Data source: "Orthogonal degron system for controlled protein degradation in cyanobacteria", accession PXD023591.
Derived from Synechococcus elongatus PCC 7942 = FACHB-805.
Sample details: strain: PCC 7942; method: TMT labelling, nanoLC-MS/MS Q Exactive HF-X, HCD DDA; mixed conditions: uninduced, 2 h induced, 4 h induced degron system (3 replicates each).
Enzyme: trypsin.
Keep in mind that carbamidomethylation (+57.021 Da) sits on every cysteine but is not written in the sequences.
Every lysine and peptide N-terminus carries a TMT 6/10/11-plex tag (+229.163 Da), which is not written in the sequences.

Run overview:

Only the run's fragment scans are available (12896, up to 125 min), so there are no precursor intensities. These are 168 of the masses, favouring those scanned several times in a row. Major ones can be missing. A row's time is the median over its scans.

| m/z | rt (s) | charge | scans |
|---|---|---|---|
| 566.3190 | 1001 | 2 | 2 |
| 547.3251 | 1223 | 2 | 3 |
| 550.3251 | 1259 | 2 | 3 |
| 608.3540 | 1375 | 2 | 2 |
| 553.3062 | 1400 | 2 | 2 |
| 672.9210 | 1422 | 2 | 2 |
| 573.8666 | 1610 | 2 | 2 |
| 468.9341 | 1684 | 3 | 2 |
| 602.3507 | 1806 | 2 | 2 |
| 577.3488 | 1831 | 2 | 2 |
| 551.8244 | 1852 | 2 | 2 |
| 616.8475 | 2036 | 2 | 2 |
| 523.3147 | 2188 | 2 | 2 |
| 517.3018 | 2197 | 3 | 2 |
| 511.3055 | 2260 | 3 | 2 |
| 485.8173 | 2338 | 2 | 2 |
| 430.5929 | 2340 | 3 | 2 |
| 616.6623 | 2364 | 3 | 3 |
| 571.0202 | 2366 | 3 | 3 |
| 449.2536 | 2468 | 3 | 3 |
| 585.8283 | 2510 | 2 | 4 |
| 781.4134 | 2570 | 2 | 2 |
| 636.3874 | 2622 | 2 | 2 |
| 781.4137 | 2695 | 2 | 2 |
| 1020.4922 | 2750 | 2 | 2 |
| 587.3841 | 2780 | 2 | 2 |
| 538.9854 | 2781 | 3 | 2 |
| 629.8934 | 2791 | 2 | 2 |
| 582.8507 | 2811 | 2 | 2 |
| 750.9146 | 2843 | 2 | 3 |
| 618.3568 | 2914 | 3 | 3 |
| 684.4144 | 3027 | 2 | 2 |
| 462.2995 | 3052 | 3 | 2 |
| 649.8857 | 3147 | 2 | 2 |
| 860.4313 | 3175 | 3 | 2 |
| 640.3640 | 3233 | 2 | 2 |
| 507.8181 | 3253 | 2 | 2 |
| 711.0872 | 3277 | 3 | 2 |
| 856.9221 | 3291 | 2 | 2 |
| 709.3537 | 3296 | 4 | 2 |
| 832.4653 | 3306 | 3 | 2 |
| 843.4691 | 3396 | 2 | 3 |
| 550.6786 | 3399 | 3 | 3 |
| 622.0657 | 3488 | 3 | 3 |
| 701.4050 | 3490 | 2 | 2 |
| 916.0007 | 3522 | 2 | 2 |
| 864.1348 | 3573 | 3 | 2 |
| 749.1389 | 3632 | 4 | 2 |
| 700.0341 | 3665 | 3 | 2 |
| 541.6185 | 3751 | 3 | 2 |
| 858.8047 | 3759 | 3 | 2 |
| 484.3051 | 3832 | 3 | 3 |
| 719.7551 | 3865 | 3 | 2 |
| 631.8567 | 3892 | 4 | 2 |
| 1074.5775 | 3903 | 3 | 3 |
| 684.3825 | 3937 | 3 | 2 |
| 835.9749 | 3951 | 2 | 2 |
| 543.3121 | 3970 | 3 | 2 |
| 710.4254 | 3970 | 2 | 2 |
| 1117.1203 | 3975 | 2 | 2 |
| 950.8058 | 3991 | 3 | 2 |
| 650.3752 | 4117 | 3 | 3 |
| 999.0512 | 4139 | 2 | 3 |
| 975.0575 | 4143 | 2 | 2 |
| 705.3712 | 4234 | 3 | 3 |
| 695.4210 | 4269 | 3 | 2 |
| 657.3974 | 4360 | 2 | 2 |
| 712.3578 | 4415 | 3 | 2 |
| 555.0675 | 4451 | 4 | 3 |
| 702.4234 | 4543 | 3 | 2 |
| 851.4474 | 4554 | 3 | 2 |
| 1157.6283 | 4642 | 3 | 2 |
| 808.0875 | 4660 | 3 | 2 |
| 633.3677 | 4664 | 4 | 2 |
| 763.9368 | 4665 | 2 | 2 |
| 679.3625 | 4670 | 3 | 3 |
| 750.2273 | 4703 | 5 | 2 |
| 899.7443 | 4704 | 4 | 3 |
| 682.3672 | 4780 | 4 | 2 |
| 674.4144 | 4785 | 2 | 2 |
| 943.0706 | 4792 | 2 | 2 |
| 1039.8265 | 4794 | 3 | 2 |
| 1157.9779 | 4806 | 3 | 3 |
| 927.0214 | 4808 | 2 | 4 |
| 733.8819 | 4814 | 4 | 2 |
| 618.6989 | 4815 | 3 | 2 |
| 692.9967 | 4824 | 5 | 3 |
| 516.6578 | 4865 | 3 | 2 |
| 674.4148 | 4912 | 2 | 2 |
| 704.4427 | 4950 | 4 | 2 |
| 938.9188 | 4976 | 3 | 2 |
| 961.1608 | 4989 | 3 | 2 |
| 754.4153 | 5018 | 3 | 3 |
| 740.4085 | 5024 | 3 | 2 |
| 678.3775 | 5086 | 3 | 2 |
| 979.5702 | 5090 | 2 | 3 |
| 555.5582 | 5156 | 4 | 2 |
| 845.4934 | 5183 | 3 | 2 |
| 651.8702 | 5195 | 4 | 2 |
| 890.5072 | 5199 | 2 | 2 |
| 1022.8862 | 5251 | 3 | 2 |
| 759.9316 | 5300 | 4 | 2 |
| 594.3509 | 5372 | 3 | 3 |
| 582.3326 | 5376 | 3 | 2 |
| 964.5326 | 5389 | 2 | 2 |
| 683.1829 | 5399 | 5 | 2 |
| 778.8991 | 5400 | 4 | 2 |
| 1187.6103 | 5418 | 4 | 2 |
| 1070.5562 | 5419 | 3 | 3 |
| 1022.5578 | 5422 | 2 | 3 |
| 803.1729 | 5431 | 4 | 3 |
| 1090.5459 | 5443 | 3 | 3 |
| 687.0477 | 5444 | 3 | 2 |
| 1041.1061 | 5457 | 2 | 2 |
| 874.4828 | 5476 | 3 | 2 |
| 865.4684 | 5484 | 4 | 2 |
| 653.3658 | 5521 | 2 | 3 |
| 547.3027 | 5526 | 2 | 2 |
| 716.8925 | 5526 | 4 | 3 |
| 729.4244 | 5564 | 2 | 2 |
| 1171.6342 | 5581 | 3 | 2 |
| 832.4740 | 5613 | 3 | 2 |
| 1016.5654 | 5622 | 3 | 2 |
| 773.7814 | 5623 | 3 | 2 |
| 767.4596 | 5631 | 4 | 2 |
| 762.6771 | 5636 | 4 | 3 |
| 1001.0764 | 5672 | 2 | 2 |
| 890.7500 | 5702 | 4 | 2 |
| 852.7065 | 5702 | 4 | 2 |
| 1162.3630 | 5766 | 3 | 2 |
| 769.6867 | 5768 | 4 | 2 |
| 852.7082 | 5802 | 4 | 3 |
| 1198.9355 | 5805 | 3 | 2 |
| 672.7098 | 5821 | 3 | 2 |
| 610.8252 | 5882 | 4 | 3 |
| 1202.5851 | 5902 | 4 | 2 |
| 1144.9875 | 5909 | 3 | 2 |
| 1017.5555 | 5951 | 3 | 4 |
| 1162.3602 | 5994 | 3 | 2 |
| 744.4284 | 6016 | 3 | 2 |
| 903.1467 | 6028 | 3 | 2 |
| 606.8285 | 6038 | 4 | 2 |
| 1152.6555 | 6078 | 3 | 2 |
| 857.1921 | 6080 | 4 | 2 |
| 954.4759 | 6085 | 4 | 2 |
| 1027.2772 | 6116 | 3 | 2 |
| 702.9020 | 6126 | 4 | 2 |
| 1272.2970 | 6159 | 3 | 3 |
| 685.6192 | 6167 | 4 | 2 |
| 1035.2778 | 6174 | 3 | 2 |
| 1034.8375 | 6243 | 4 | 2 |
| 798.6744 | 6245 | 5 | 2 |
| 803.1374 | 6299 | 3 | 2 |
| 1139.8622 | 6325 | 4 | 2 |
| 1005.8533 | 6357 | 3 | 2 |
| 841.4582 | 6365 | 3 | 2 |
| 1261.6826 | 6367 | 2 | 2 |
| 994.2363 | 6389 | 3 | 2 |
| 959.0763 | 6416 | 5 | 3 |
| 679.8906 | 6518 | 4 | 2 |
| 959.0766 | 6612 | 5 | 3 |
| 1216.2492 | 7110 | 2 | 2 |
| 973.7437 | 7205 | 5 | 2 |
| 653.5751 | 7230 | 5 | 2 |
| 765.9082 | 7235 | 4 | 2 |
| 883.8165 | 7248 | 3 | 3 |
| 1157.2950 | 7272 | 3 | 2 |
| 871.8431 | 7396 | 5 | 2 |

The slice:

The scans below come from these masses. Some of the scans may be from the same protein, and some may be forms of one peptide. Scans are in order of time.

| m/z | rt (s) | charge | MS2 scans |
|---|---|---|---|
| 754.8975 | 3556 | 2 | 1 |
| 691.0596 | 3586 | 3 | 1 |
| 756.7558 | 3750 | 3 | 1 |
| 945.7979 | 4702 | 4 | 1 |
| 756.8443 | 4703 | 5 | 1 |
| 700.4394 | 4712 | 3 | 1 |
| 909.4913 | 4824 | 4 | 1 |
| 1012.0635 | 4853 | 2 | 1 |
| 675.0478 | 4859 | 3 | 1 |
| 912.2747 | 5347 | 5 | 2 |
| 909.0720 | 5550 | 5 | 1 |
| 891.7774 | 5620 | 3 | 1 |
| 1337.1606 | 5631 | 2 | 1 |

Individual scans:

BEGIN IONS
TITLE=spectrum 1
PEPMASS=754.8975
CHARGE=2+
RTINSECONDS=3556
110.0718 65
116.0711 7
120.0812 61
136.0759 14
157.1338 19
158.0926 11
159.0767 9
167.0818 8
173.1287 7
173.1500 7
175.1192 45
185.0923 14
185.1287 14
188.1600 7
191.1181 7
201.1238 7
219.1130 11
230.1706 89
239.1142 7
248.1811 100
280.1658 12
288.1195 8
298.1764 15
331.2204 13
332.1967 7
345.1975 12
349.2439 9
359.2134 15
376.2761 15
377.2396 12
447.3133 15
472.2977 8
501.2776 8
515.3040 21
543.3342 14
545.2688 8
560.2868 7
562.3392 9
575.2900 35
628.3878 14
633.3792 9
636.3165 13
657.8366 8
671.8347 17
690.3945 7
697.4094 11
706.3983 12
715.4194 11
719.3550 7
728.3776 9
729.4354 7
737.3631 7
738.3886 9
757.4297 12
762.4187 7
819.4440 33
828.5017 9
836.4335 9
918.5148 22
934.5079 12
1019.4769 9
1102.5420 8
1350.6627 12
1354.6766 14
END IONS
Peptide call: FLSELDGGAQSR
Estimated probability: 90%
Source protein: Diaminopimelate epimerase (dapF, Q31LW2)
Peak labels: 230.1706 tag ion, 120.0812 immonium F, 175.1192 y1, 575.2900 y6, 377.2396 b1, 934.5079 b6, 706.3983 b4, 158.0926 y1-NH3, 1019.4769 y10, 349.2439 a1

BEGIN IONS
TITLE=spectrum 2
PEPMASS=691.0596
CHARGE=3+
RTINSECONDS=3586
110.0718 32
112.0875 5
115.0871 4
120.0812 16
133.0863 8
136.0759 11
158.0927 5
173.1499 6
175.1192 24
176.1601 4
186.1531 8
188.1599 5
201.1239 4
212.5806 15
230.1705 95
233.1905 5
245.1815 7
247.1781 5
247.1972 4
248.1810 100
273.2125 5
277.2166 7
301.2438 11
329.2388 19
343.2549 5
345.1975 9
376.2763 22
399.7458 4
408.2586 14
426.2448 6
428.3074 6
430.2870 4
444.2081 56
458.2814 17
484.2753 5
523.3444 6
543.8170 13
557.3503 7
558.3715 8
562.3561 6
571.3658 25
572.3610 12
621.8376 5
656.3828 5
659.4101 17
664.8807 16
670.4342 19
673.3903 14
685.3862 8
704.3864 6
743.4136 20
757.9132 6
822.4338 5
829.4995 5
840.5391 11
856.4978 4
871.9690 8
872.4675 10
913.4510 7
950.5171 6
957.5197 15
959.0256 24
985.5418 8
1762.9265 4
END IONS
Peptide call: VVEADLEVGDRPWK
Estimated probability: 99%
Source protein: Diaminopimelate epimerase (dapF, Q31LW2)
Peak labels: 230.1705 tag ion, 376.2763 y1, 743.4136 b5, 329.2388 b1, 659.4101 y3, 664.8807 y9 2+, 408.2586 y4 2+, 543.8170 y7 2+, 301.2438 a1, 872.4675 y13 2+ iso1, 985.5418 b7, 871.9690 y13 2+, 685.3862 precursor-NH3 3+, 557.3503 b3, 428.3074 b2, 757.9132 y11 2+, 562.3561 y2, 822.4338 y12 2+, 112.0875 immonium R-NH3, 856.4978 b6, 399.7458 y4-NH3 2+

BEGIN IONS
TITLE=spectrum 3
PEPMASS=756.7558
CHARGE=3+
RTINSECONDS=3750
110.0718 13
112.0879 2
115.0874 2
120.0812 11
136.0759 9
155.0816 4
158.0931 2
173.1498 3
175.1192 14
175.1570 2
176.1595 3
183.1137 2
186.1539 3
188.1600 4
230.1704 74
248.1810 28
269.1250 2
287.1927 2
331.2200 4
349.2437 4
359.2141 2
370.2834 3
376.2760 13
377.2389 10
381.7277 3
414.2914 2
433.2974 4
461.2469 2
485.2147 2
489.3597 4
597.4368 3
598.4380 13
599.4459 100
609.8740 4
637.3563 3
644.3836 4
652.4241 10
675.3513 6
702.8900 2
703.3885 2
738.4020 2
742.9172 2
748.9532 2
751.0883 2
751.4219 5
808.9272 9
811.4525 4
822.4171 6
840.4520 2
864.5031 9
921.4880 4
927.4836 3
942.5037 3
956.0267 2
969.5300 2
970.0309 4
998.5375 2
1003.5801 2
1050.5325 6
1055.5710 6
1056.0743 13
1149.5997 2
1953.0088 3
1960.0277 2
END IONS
Peptide call: TNTEFVEVVRPDYLK
Estimated probability: 99%
Source protein: Diaminopimelate epimerase (dapF, Q31LW2)
Peak labels: 230.1704 tag ion, 376.2760 y1, 120.0812 immonium F, 652.4241 y3, 136.0759 immonium Y, 864.5031 y5, 808.9272 b12 2+, 675.3513 b4, 822.4171 b5, 1050.5325 b7, 751.4219 b11 2+, 331.2200 b1, 489.3597 y2, 609.8740 y8 2+, 921.4880 b6, 970.0309 y14 2+ iso1, 751.0883 precursor-NH3 3+, 969.5300 y14 2+, 703.3885 b10 2+ iso1, 1149.5997 b8, 702.8900 b10 2+, 112.0879 immonium R-NH3, 1003.5801 y6-NH3

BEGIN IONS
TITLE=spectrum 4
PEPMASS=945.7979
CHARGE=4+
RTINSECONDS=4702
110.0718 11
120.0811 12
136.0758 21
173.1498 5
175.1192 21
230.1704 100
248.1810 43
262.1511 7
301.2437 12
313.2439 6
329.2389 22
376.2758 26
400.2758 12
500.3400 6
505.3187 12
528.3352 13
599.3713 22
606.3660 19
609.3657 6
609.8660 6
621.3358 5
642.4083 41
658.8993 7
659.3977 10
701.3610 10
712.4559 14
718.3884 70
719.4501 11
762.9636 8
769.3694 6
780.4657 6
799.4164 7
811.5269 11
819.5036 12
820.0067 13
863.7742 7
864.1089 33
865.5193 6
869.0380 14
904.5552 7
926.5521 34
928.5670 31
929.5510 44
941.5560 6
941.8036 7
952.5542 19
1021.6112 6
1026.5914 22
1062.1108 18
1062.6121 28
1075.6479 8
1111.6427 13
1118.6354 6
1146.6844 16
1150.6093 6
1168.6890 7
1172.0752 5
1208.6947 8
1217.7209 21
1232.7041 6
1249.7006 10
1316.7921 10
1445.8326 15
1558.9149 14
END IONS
Peptide call: VAQAIVDKPGSLVAEDAVIEVAAKPPYVSR
Estimated probability: 99%
Source protein: Hemolysin A (Synpcc7942_0319, Q31RG8)
Peak labels: 230.1704 tag ion, 718.3884 y6, 642.4083 b8 2+, 926.5521 b7, 1062.6121 b17 2+ iso1, 1026.5914 b16 2+, 599.3713 b4, 329.2389 b1, 136.0758 immonium Y, 1217.7209 y9, 175.1192 y1, 1062.1108 b17 2+, 1146.6844 y8, 1445.8326 y11, 869.0380 b13 2+, 712.4559 b5, 1558.9149 y12, 1111.6427 b18 2+, 820.0067 b12 2+ iso1, 528.3352 b3, 301.2437 a1, 400.2758 b2, 819.5036 b12 2+, 719.4501 b10 2+, 811.5269 b6, 659.3977 y10 2+ iso1, 701.3610 y6-NH3, 1316.7921 y10, 1075.6479 y7, 762.9636 b11 2+, 262.1511 y2, 658.8993 y10 2+, 904.5552 b14 2+, 1021.6112 b24 3+, 500.3400 a3, 609.8660 y9 2+ iso1, 1232.7041 b20 2+, 609.3657 y9 2+, 621.3358 y5

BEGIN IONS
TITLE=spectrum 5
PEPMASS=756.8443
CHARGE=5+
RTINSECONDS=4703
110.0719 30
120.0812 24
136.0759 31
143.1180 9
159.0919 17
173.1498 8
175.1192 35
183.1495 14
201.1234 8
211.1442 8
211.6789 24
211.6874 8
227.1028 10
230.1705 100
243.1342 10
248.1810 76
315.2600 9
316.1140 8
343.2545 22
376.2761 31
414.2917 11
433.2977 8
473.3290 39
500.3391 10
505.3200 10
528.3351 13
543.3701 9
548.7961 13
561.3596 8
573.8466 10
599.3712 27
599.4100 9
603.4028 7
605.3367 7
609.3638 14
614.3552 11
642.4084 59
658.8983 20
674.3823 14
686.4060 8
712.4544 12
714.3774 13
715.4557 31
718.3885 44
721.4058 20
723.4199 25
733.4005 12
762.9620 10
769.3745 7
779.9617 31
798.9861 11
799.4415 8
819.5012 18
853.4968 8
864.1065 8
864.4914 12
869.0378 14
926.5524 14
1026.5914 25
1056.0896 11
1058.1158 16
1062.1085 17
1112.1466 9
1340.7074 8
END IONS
Same neutral mass as scan 4, at another charge and at about the same time. Recurring here: scan 4's b12 2+, b13 2+, b16 2+, b17 2+, y1, y6, y9 2+ and y10 2+.
Peptide call: VAQAIVDKPGSLVAEDAVIEVAAKPPYVSR
Estimated probability: 99%
Source protein: Hemolysin A (Synpcc7942_0319, Q31RG8)
Peak labels: 230.1705 tag ion, 642.4084 b8 2+, 718.3885 y6, 175.1192 y1, 136.0759 immonium Y, 779.9617 y12 2+, 599.3712 b4, 723.4199 y11 2+, 1026.5914 b16 2+, 658.8983 y10 2+, 819.5012 b12 2+, 1062.1085 b17 2+, 926.5524 b7, 869.0378 b13 2+, 609.3638 y9 2+, 528.3351 b3, 712.4544 b5, 762.9620 b11 2+, 500.3391 a3, 573.8466 y8 2+, 599.4100 internal VAAK, 316.1140 internal AED

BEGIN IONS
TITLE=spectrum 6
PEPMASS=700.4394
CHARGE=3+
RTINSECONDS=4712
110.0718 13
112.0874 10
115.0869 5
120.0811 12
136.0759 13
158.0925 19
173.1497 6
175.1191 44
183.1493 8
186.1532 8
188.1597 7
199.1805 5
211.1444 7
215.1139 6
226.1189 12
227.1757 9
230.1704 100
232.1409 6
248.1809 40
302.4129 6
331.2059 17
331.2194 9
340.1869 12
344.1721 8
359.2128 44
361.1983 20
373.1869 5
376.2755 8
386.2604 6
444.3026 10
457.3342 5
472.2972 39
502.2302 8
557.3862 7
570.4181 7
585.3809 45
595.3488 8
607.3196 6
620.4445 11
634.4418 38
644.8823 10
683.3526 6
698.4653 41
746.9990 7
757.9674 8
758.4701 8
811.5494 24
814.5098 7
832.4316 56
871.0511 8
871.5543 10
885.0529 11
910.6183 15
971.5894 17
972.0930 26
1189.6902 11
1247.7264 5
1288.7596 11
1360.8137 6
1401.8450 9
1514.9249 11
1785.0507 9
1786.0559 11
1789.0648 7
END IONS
Peptide call: ELILLVKPQFEVGR
Estimated probability: 99%
Source protein: Hemolysin A (Synpcc7942_0319, Q31RG8)
Peak labels: 230.1704 tag ion, 832.4316 y7, 585.3809 b3, 175.1191 y1, 359.2128 b1, 698.4653 b4, 472.2972 b2, 634.4418 b7 2+, 811.5494 b5, 158.0925 y1-NH3, 331.2059 y3, 910.6183 b6, 226.1189 internal PQ, 120.0811 immonium F, 1189.6902 y8, 885.0529 b11 2+, 1288.7596 y9, 1514.9249 y11, 444.3026 a2, 112.0874 immonium R-NH3, 644.8823 y9 2+, 871.5543 y13 2+ iso1, 1401.8450 y10, 331.2194 a1, 227.1757 internal LI, 758.4701 y11 2+ iso1, 595.3488 y8 2+, 502.2302 internal PQFE, 757.9674 y11 2+, 871.0511 y13 2+, 746.9990 b9 2+, 557.3862 a3, 570.4181 internal LVK, 814.5098 y12 2+, 232.1409 y2, 607.3196 y5, 215.1139 y2-NH3, 373.1869 internal PQF, 199.1805 internal LI-CO, 457.3342 internal VK

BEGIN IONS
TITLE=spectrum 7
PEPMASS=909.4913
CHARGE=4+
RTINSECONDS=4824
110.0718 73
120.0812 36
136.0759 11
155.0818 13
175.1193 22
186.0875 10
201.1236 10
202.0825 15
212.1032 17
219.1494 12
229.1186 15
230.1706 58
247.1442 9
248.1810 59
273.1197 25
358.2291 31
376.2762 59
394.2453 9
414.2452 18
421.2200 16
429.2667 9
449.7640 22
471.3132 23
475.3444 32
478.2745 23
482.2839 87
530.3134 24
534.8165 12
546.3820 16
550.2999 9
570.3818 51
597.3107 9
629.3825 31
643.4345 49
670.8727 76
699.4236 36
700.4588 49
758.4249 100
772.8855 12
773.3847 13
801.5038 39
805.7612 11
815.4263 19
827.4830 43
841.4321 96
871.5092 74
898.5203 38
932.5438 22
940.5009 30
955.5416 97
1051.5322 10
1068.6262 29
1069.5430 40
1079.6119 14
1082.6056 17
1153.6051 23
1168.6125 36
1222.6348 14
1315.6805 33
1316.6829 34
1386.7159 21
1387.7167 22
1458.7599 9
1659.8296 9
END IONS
Peptide call: QATVELPGGPLQIEWREDGHLFMTGPAVK
Estimated probability: 99%
Source protein: Diaminopimelate epimerase (dapF, Q31LW2)
Peak labels: 758.4249 b5, 871.5092 b6, 110.0718 immonium H, 376.2762 y1, 230.1706 tag ion, 700.4588 y5, 643.4345 y4, 801.5038 y6, 120.0812 immonium F, 475.3444 y2, 629.3825 b4, 358.2291 b1, 530.3134 b3, 1153.6051 b19 2+, 932.5438 y7, 1082.6056 b9, 212.1032 internal PGG, 546.3820 y3, 1079.6119 y8, 1051.5322 y16 2+, 429.2667 b2, 550.2999 internal PGGPLQ
Likely co-fragmented peptide: QLVEQAGISNAAFVEVPFDHLGR/3 at m/z 909.49, with 175.1193 y1, 471.3132 b2, 482.2839 y4, 570.3818 b3, 597.3107 y5, 699.4236 b4, 827.4830 b5, 841.4321 y7, 898.5203 b6, 940.5009 y8, 955.5416 b7, 1068.6262 b8, 1069.5430 y9, 1168.6125 y10, 1315.6805 y11, 1386.7159 y12

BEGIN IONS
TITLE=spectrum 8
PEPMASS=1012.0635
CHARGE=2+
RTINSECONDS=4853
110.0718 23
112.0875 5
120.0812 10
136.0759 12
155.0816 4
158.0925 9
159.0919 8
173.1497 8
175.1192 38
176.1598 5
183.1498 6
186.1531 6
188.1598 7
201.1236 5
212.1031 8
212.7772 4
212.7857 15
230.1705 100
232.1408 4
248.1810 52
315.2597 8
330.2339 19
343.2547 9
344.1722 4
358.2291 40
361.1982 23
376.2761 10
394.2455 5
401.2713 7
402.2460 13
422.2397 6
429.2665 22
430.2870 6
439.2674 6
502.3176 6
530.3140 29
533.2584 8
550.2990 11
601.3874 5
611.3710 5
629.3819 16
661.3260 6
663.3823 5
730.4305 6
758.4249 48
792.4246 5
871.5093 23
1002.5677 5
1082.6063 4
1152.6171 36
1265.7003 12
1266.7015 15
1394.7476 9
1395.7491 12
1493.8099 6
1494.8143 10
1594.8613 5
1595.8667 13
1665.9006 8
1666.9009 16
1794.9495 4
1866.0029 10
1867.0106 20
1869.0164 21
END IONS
Relative to scan 7, the neutral mass is about 1611.82 Da lighter. Shared peaks include that scan's b1, b2, b3, b4, b5, b6 and b9.
Peptide call: QATVELPGGPLQIEWR
Estimated probability: 99%
Source protein: Diaminopimelate epimerase (dapF, Q31LW2)
Peak labels: 230.1705 tag ion, 758.4249 b5, 358.2291 b1, 175.1192 y1, 1152.6171 y10, 530.3140 b3, 871.5093 b6, 361.1982 y2, 429.2665 b2, 330.2339 a1, 629.3819 b4, 1266.7015 y11 iso1, 1395.7491 y12 iso1, 1265.7003 y11, 550.2990 internal PGGPLQ, 1494.8143 y13 iso1, 158.0925 y1-NH3, 1394.7476 y12, 212.1031 internal PGG, 159.0919 immonium W, 1665.9006 y15, 401.2713 a2, 1493.8099 y13, 502.3176 a3, 422.2397 internal PGGPL, 730.4305 a5, 1594.8613 y14, 112.0875 immonium R-NH3, 611.3710 b4-H2O, 201.1236 internal TV, 601.3874 a4, 344.1722 y2-NH3, 155.0816 internal PG, 1082.6063 b9

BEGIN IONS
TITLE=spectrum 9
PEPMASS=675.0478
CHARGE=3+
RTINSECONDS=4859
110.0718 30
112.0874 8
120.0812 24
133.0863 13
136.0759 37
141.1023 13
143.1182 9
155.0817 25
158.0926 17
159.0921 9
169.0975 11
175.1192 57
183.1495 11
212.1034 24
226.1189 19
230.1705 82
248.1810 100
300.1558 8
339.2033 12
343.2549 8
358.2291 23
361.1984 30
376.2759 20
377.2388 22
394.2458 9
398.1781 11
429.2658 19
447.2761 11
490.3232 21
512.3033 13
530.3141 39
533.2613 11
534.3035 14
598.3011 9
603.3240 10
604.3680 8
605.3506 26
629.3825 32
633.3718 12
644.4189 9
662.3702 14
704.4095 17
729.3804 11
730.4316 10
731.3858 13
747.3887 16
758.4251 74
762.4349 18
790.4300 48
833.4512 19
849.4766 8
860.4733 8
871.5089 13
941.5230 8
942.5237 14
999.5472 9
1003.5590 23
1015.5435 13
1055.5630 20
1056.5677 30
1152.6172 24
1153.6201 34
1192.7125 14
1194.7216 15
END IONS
Same neutral mass as scan 8, in a different charge state and at about the same time. Recurring here: that scan's b2, b3, b4, b5, b6, y1, y2 and y10.
Peptide call: QATVELPGGPLQIEWR
Estimated probability: 99%
Source protein: Diaminopimelate epimerase (dapF, Q31LW2)
Peak labels: 230.1705 tag ion, 758.4251 b5, 175.1192 y1, 530.3141 b3, 629.3825 b4, 361.1984 y2, 212.1034 internal PGG, 1152.6172 y10, 358.2291 b1, 1055.5630 y9, 833.4512 y15 2+, 429.2658 b2, 158.0926 y1-NH3, 731.3858 y5, 871.5089 b6, 512.3033 b3-H2O, 339.2033 internal PLQ, 603.3240 y4, 730.4316 a5, 159.0921 immonium W, 941.5230 y7, 112.0874 immonium R-NH3

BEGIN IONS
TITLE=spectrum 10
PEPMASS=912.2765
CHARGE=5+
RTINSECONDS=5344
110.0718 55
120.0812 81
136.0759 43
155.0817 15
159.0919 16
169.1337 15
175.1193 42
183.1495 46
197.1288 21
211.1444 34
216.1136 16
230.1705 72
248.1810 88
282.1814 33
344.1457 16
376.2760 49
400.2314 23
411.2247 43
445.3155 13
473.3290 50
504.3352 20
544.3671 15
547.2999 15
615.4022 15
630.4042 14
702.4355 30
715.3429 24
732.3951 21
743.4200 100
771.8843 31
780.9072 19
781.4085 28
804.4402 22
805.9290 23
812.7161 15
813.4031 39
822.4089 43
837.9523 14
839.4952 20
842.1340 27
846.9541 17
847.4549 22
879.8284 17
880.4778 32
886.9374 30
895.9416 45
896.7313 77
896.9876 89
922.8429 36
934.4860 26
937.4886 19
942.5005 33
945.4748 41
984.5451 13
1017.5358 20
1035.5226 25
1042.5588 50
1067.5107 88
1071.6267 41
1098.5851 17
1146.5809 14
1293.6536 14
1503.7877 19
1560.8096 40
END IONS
Peptide call: VTTVSM(ox)GNPHCITFVEDVAAVPLAEIGPLFEHHPVFPQR
Estimated probability: 99%
Source protein: Diaminopimelate epimerase (dapF, Q31LW2)
Peak labels: 743.4200 y6, 1067.5107 b17 2+, 120.0812 immonium F, 230.1705 tag ion, 110.0718 immonium H, 1042.5588 y18 2+, 183.1495 internal PL-CO, 895.9416 b14 2+, 411.2247 internal PLAE, 822.4089 b13 2+, 175.1193 y1, 945.4748 b15 2+, 1560.8096 y13, 813.4031 b13-H2O 2+, 211.1444 internal PL, 282.1814 internal PLA, 880.4778 y7, 771.8843 b12 2+, 886.9374 b14-H2O 2+, 781.4085 y13 2+ iso1, 715.3429 b11 2+, 400.2314 y3, 197.1288 internal VP, 1017.5358 y8, 780.9072 y13 2+, 937.4886 y16 2+, 1503.7877 y12, 344.1457 internal VED, 169.1337 internal VP-CO, 547.2999 y4, 155.0817 internal GP, 630.4042 b4, 1293.6536 y10, 1146.5809 y9

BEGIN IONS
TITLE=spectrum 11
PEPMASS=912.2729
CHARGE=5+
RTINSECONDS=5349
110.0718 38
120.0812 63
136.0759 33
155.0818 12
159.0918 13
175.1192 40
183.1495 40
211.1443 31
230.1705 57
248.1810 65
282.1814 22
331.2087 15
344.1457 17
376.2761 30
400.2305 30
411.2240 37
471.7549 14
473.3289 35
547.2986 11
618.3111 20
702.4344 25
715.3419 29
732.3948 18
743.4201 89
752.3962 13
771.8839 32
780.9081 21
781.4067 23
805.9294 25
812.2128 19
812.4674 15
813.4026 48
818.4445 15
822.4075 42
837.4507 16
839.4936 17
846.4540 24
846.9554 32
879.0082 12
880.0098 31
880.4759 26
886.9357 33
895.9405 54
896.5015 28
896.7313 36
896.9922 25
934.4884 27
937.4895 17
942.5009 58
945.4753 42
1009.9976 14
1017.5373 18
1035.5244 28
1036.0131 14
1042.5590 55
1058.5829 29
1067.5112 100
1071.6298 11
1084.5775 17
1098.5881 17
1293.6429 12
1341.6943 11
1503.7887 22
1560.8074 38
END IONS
Same precursor as scan 10 and at about the same time. The peaks in common include that scan's y7, y8, y10, y12, y13, y13 2+, y16 2+ and y18 2+.
Peptide call: VTTVSM(ox)GNPHCITFVEDVAAVPLAEIGPLFEHHPVFPQR
Estimated probability: 99%
Source protein: Diaminopimelate epimerase (dapF, Q31LW2)
Peak labels: 1067.5112 b17 2+, 743.4201 y6, 120.0812 immonium F, 230.1705 tag ion, 1042.5590 y18 2+, 895.9405 b14 2+, 813.4026 b13-H2O 2+, 822.4075 b13 2+, 945.4753 b15 2+, 175.1192 y1, 183.1495 internal PL-CO, 1560.8074 y13, 110.0718 immonium H, 411.2240 internal PLAE, 886.9357 b14-H2O 2+, 771.8839 b12 2+, 211.1443 internal PL, 400.2305 y3, 715.3419 b11 2+, 880.4759 y7, 846.4540 b6-H2O, 781.4067 y13 2+ iso1, 282.1814 internal PLA, 1503.7887 y12, 780.9081 y13 2+, 1017.5373 y8, 344.1457 internal VED, 937.4895 y16 2+, 837.4507 y14 2+, 1009.9976 b16 2+, 752.3962 y12 2+, 155.0818 internal GP, 1293.6429 y10, 547.2986 y4

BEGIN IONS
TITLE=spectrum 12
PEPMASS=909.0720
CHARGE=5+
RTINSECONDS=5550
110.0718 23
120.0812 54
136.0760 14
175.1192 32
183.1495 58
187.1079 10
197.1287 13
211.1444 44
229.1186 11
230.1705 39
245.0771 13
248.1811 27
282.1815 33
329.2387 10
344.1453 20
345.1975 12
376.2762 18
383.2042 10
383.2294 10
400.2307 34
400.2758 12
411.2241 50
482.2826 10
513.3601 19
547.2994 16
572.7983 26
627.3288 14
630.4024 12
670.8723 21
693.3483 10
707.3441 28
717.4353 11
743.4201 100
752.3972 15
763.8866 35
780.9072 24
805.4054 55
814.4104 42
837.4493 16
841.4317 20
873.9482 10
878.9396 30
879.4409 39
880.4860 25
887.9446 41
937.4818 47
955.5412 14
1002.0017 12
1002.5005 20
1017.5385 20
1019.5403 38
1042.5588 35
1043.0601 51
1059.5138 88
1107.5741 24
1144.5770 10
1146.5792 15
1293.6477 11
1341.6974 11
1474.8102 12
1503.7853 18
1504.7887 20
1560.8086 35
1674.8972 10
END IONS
Against scan 11, the neutral mass is about 16.00 Da lighter. Recurring here: that scan's y8, y10, y12, y12 2+, y13, y13 2+, y14 2+ and y18 2+. Moved by the same mass, divided by the ion's charge: scan 11's b11 2+ to 707.3441, b12 2+ to 763.8866, b13 2+ to 814.4104, b14 2+ to 887.9446, b15 2+ to 937.4818.
Peptide call: VTTVSMGNPHCITFVEDVAAVPLAEIGPLFEHHPVFPQR
Estimated probability: 99%
Source protein: Diaminopimelate epimerase (dapF, Q31LW2)
Peak labels: 743.4201 y6, 1059.5138 b17 2+, 183.1495 internal PL-CO, 805.4054 b13-H2O 2+, 120.0812 immonium F, 1043.0601 y18 2+ iso1, 411.2241 internal PLAE, 937.4818 b15 2+, 211.1444 internal PL, 814.4104 b13 2+, 887.9446 b14 2+, 230.1705 tag ion, 879.4409 b14-H2O 2+ iso1, 1019.5403 b8, 1560.8086 y13, 1042.5588 y18 2+, 763.8866 b12 2+, 400.2307 y3, 282.1815 internal PLA, 175.1192 y1, 878.9396 b14-H2O 2+, 707.3441 b11 2+, 880.4860 y7, 780.9072 y13 2+, 110.0718 immonium H, 1017.5385 y8, 1002.5005 b16 2+ iso1, 1504.7887 y12 iso1, 344.1453 internal VED, 1503.7853 y12, 547.2994 y4, 837.4493 y14 2+, 1146.5792 y9, 752.3972 y12 2+, 627.3288 b10 2+, 245.0771 internal ED, 197.1287 internal VP, 1002.0017 b16 2+, 630.4024 b4, 229.1186 internal VE, 1293.6477 y10, 717.4353 b5, 383.2042 y3-NH3, 1144.5770 b19 2+, 187.1079 internal VS, 329.2387 b1

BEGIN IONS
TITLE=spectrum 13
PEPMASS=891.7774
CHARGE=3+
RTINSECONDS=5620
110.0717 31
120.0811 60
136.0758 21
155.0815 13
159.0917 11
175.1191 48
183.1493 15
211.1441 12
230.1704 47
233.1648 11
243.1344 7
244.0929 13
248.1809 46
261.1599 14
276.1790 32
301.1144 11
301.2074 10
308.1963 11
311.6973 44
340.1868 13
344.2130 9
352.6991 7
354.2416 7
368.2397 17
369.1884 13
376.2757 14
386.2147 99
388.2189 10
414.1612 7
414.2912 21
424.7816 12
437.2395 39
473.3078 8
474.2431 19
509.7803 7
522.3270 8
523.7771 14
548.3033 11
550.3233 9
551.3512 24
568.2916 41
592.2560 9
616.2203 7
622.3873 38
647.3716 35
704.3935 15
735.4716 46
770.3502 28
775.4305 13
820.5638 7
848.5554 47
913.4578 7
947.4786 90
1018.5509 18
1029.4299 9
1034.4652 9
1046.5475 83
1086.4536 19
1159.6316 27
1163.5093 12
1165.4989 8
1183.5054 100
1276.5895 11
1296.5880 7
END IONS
Peptide call: NFGVGADGVIFALPGSGDSDYVMR
Estimated probability: 99%
Source protein: Diaminopimelate epimerase (dapF, Q31LW2)
Peak labels: 1183.5054 y11, 947.4786 b8, 1046.5475 b9, 120.0811 immonium F, 175.1191 y1, 230.1704 tag ion, 568.2916 y4, 647.3716 b4, 770.3502 y6, 1159.6316 b10, 136.0758 immonium Y, 1086.4536 y10, 1018.5509 a9, 183.1493 internal LP-CO, 704.3935 b5, 261.1599 internal IF, 244.0929 internal GAD, 155.0815 internal PG, 775.4305 b6, 211.1441 internal LP, 548.3033 b3, 301.1144 internal GADG, 233.1648 internal IF-CO, 1029.4299 y9, 344.2130 b1, 592.2560 y11 2+, 1165.4989 y11-H2O, 1296.5880 y12, 414.1612 internal PGSGD

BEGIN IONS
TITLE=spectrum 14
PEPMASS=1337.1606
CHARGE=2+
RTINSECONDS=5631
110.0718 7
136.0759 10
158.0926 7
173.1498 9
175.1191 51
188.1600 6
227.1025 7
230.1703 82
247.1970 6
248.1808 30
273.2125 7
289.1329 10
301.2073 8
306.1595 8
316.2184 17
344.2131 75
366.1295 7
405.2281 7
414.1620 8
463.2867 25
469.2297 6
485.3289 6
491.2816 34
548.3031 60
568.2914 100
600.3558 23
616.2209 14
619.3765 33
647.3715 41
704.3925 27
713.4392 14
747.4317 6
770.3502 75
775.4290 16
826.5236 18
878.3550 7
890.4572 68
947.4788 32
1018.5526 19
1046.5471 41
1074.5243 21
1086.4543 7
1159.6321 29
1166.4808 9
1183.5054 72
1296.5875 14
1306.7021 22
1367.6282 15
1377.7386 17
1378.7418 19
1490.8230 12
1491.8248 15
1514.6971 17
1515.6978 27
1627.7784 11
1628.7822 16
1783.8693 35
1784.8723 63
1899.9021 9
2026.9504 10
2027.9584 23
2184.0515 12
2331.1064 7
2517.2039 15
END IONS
The same neutral mass as scan 13, at another charge and at about the same time. Shared peaks include scan 13's b9, b10, y1, y4, y6, y10, y11 and y12.
Peptide call: NFGVGADGVIFALPGSGDSDYVMR
Estimated probability: 99%
Source protein: Diaminopimelate epimerase (dapF, Q31LW2)
Peak labels: 568.2914 y4, 230.1703 tag ion, 344.2131 b1, 770.3502 y6, 1183.5054 y11, 890.4572 b7, 1784.8723 y17 iso1, 548.3031 b3, 175.1191 y1, 1046.5471 b9, 647.3715 b4, 1783.8693 y17, 491.2816 b2, 619.3765 a4, 947.4788 b8, 1159.6321 b10, 1515.6978 y14 iso1, 704.3925 b5, 463.2867 a2, 2027.9584 y20 iso1, 1306.7021 b11, 1378.7418 b12 iso1, 1018.5526 a9, 1377.7386 b12, 1514.6971 y14, 316.2184 a1, 775.4290 b6, 1628.7822 y15 iso1, 1491.8248 b13 iso1, 1367.6282 y13, 1296.5875 y12, 1490.8230 b13, 1627.7784 y15, 136.0759 immonium Y, 289.1329 y2-NH3, 2026.9504 y20, 1166.4808 y11-NH3, 414.1620 internal PGSGD, 306.1595 y2, 158.0926 y1-NH3, 366.1295 internal SDY, 1086.4543 y10, 405.2281 y3, 747.4317 a6

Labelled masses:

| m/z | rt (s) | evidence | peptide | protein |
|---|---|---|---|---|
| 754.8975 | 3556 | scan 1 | FLSELDGGAQSR | dapF |
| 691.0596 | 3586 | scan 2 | VVEADLEVGDRPWK | dapF |
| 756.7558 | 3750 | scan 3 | TNTEFVEVVRPDYLK | dapF |
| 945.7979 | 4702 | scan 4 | VAQAIVDKPGSLVAEDAVIEVAAKPPYVSR | Hemolysin A (Q31RG8) |
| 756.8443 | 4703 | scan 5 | VAQAIVDKPGSLVAEDAVIEVAAKPPYVSR | Hemolysin A (Q31RG8) |
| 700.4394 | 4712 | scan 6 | ELILLVKPQFEVGR | Hemolysin A (Q31RG8) |
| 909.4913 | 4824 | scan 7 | QATVELPGGPLQIEWREDGHLFMTGPAVK | dapF |
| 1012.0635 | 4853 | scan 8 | QATVELPGGPLQIEWR | dapF |
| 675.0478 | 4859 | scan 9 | QATVELPGGPLQIEWR | dapF |
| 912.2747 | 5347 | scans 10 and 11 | VTTVSM(ox)GNPHCITFVEDVAAVPLAEIGPLFEHHPVFPQR | dapF |
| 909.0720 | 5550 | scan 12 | VTTVSMGNPHCITFVEDVAAVPLAEIGPLFEHHPVFPQR | dapF |
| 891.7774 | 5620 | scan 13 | NFGVGADGVIFALPGSGDSDYVMR | dapF |
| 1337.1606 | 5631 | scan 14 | NFGVGADGVIFALPGSGDSDYVMR | dapF |

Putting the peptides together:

- Scans 1, 2, 3, 7, 8, 9, 10, 11, 12, 13 and 14: 7 peptides of Diaminopimelate epimerase (dapF, Q31LW2). These scans cover residues 40-63, 85-96, 141-208 and 242-270 of its 280 residues.
- Scans 4, 5 and 6: 2 peptides of Hemolysin A (Synpcc7942_0319, Q31RG8). These scans cover residues 33-62 and 177-190 of its 272 residues.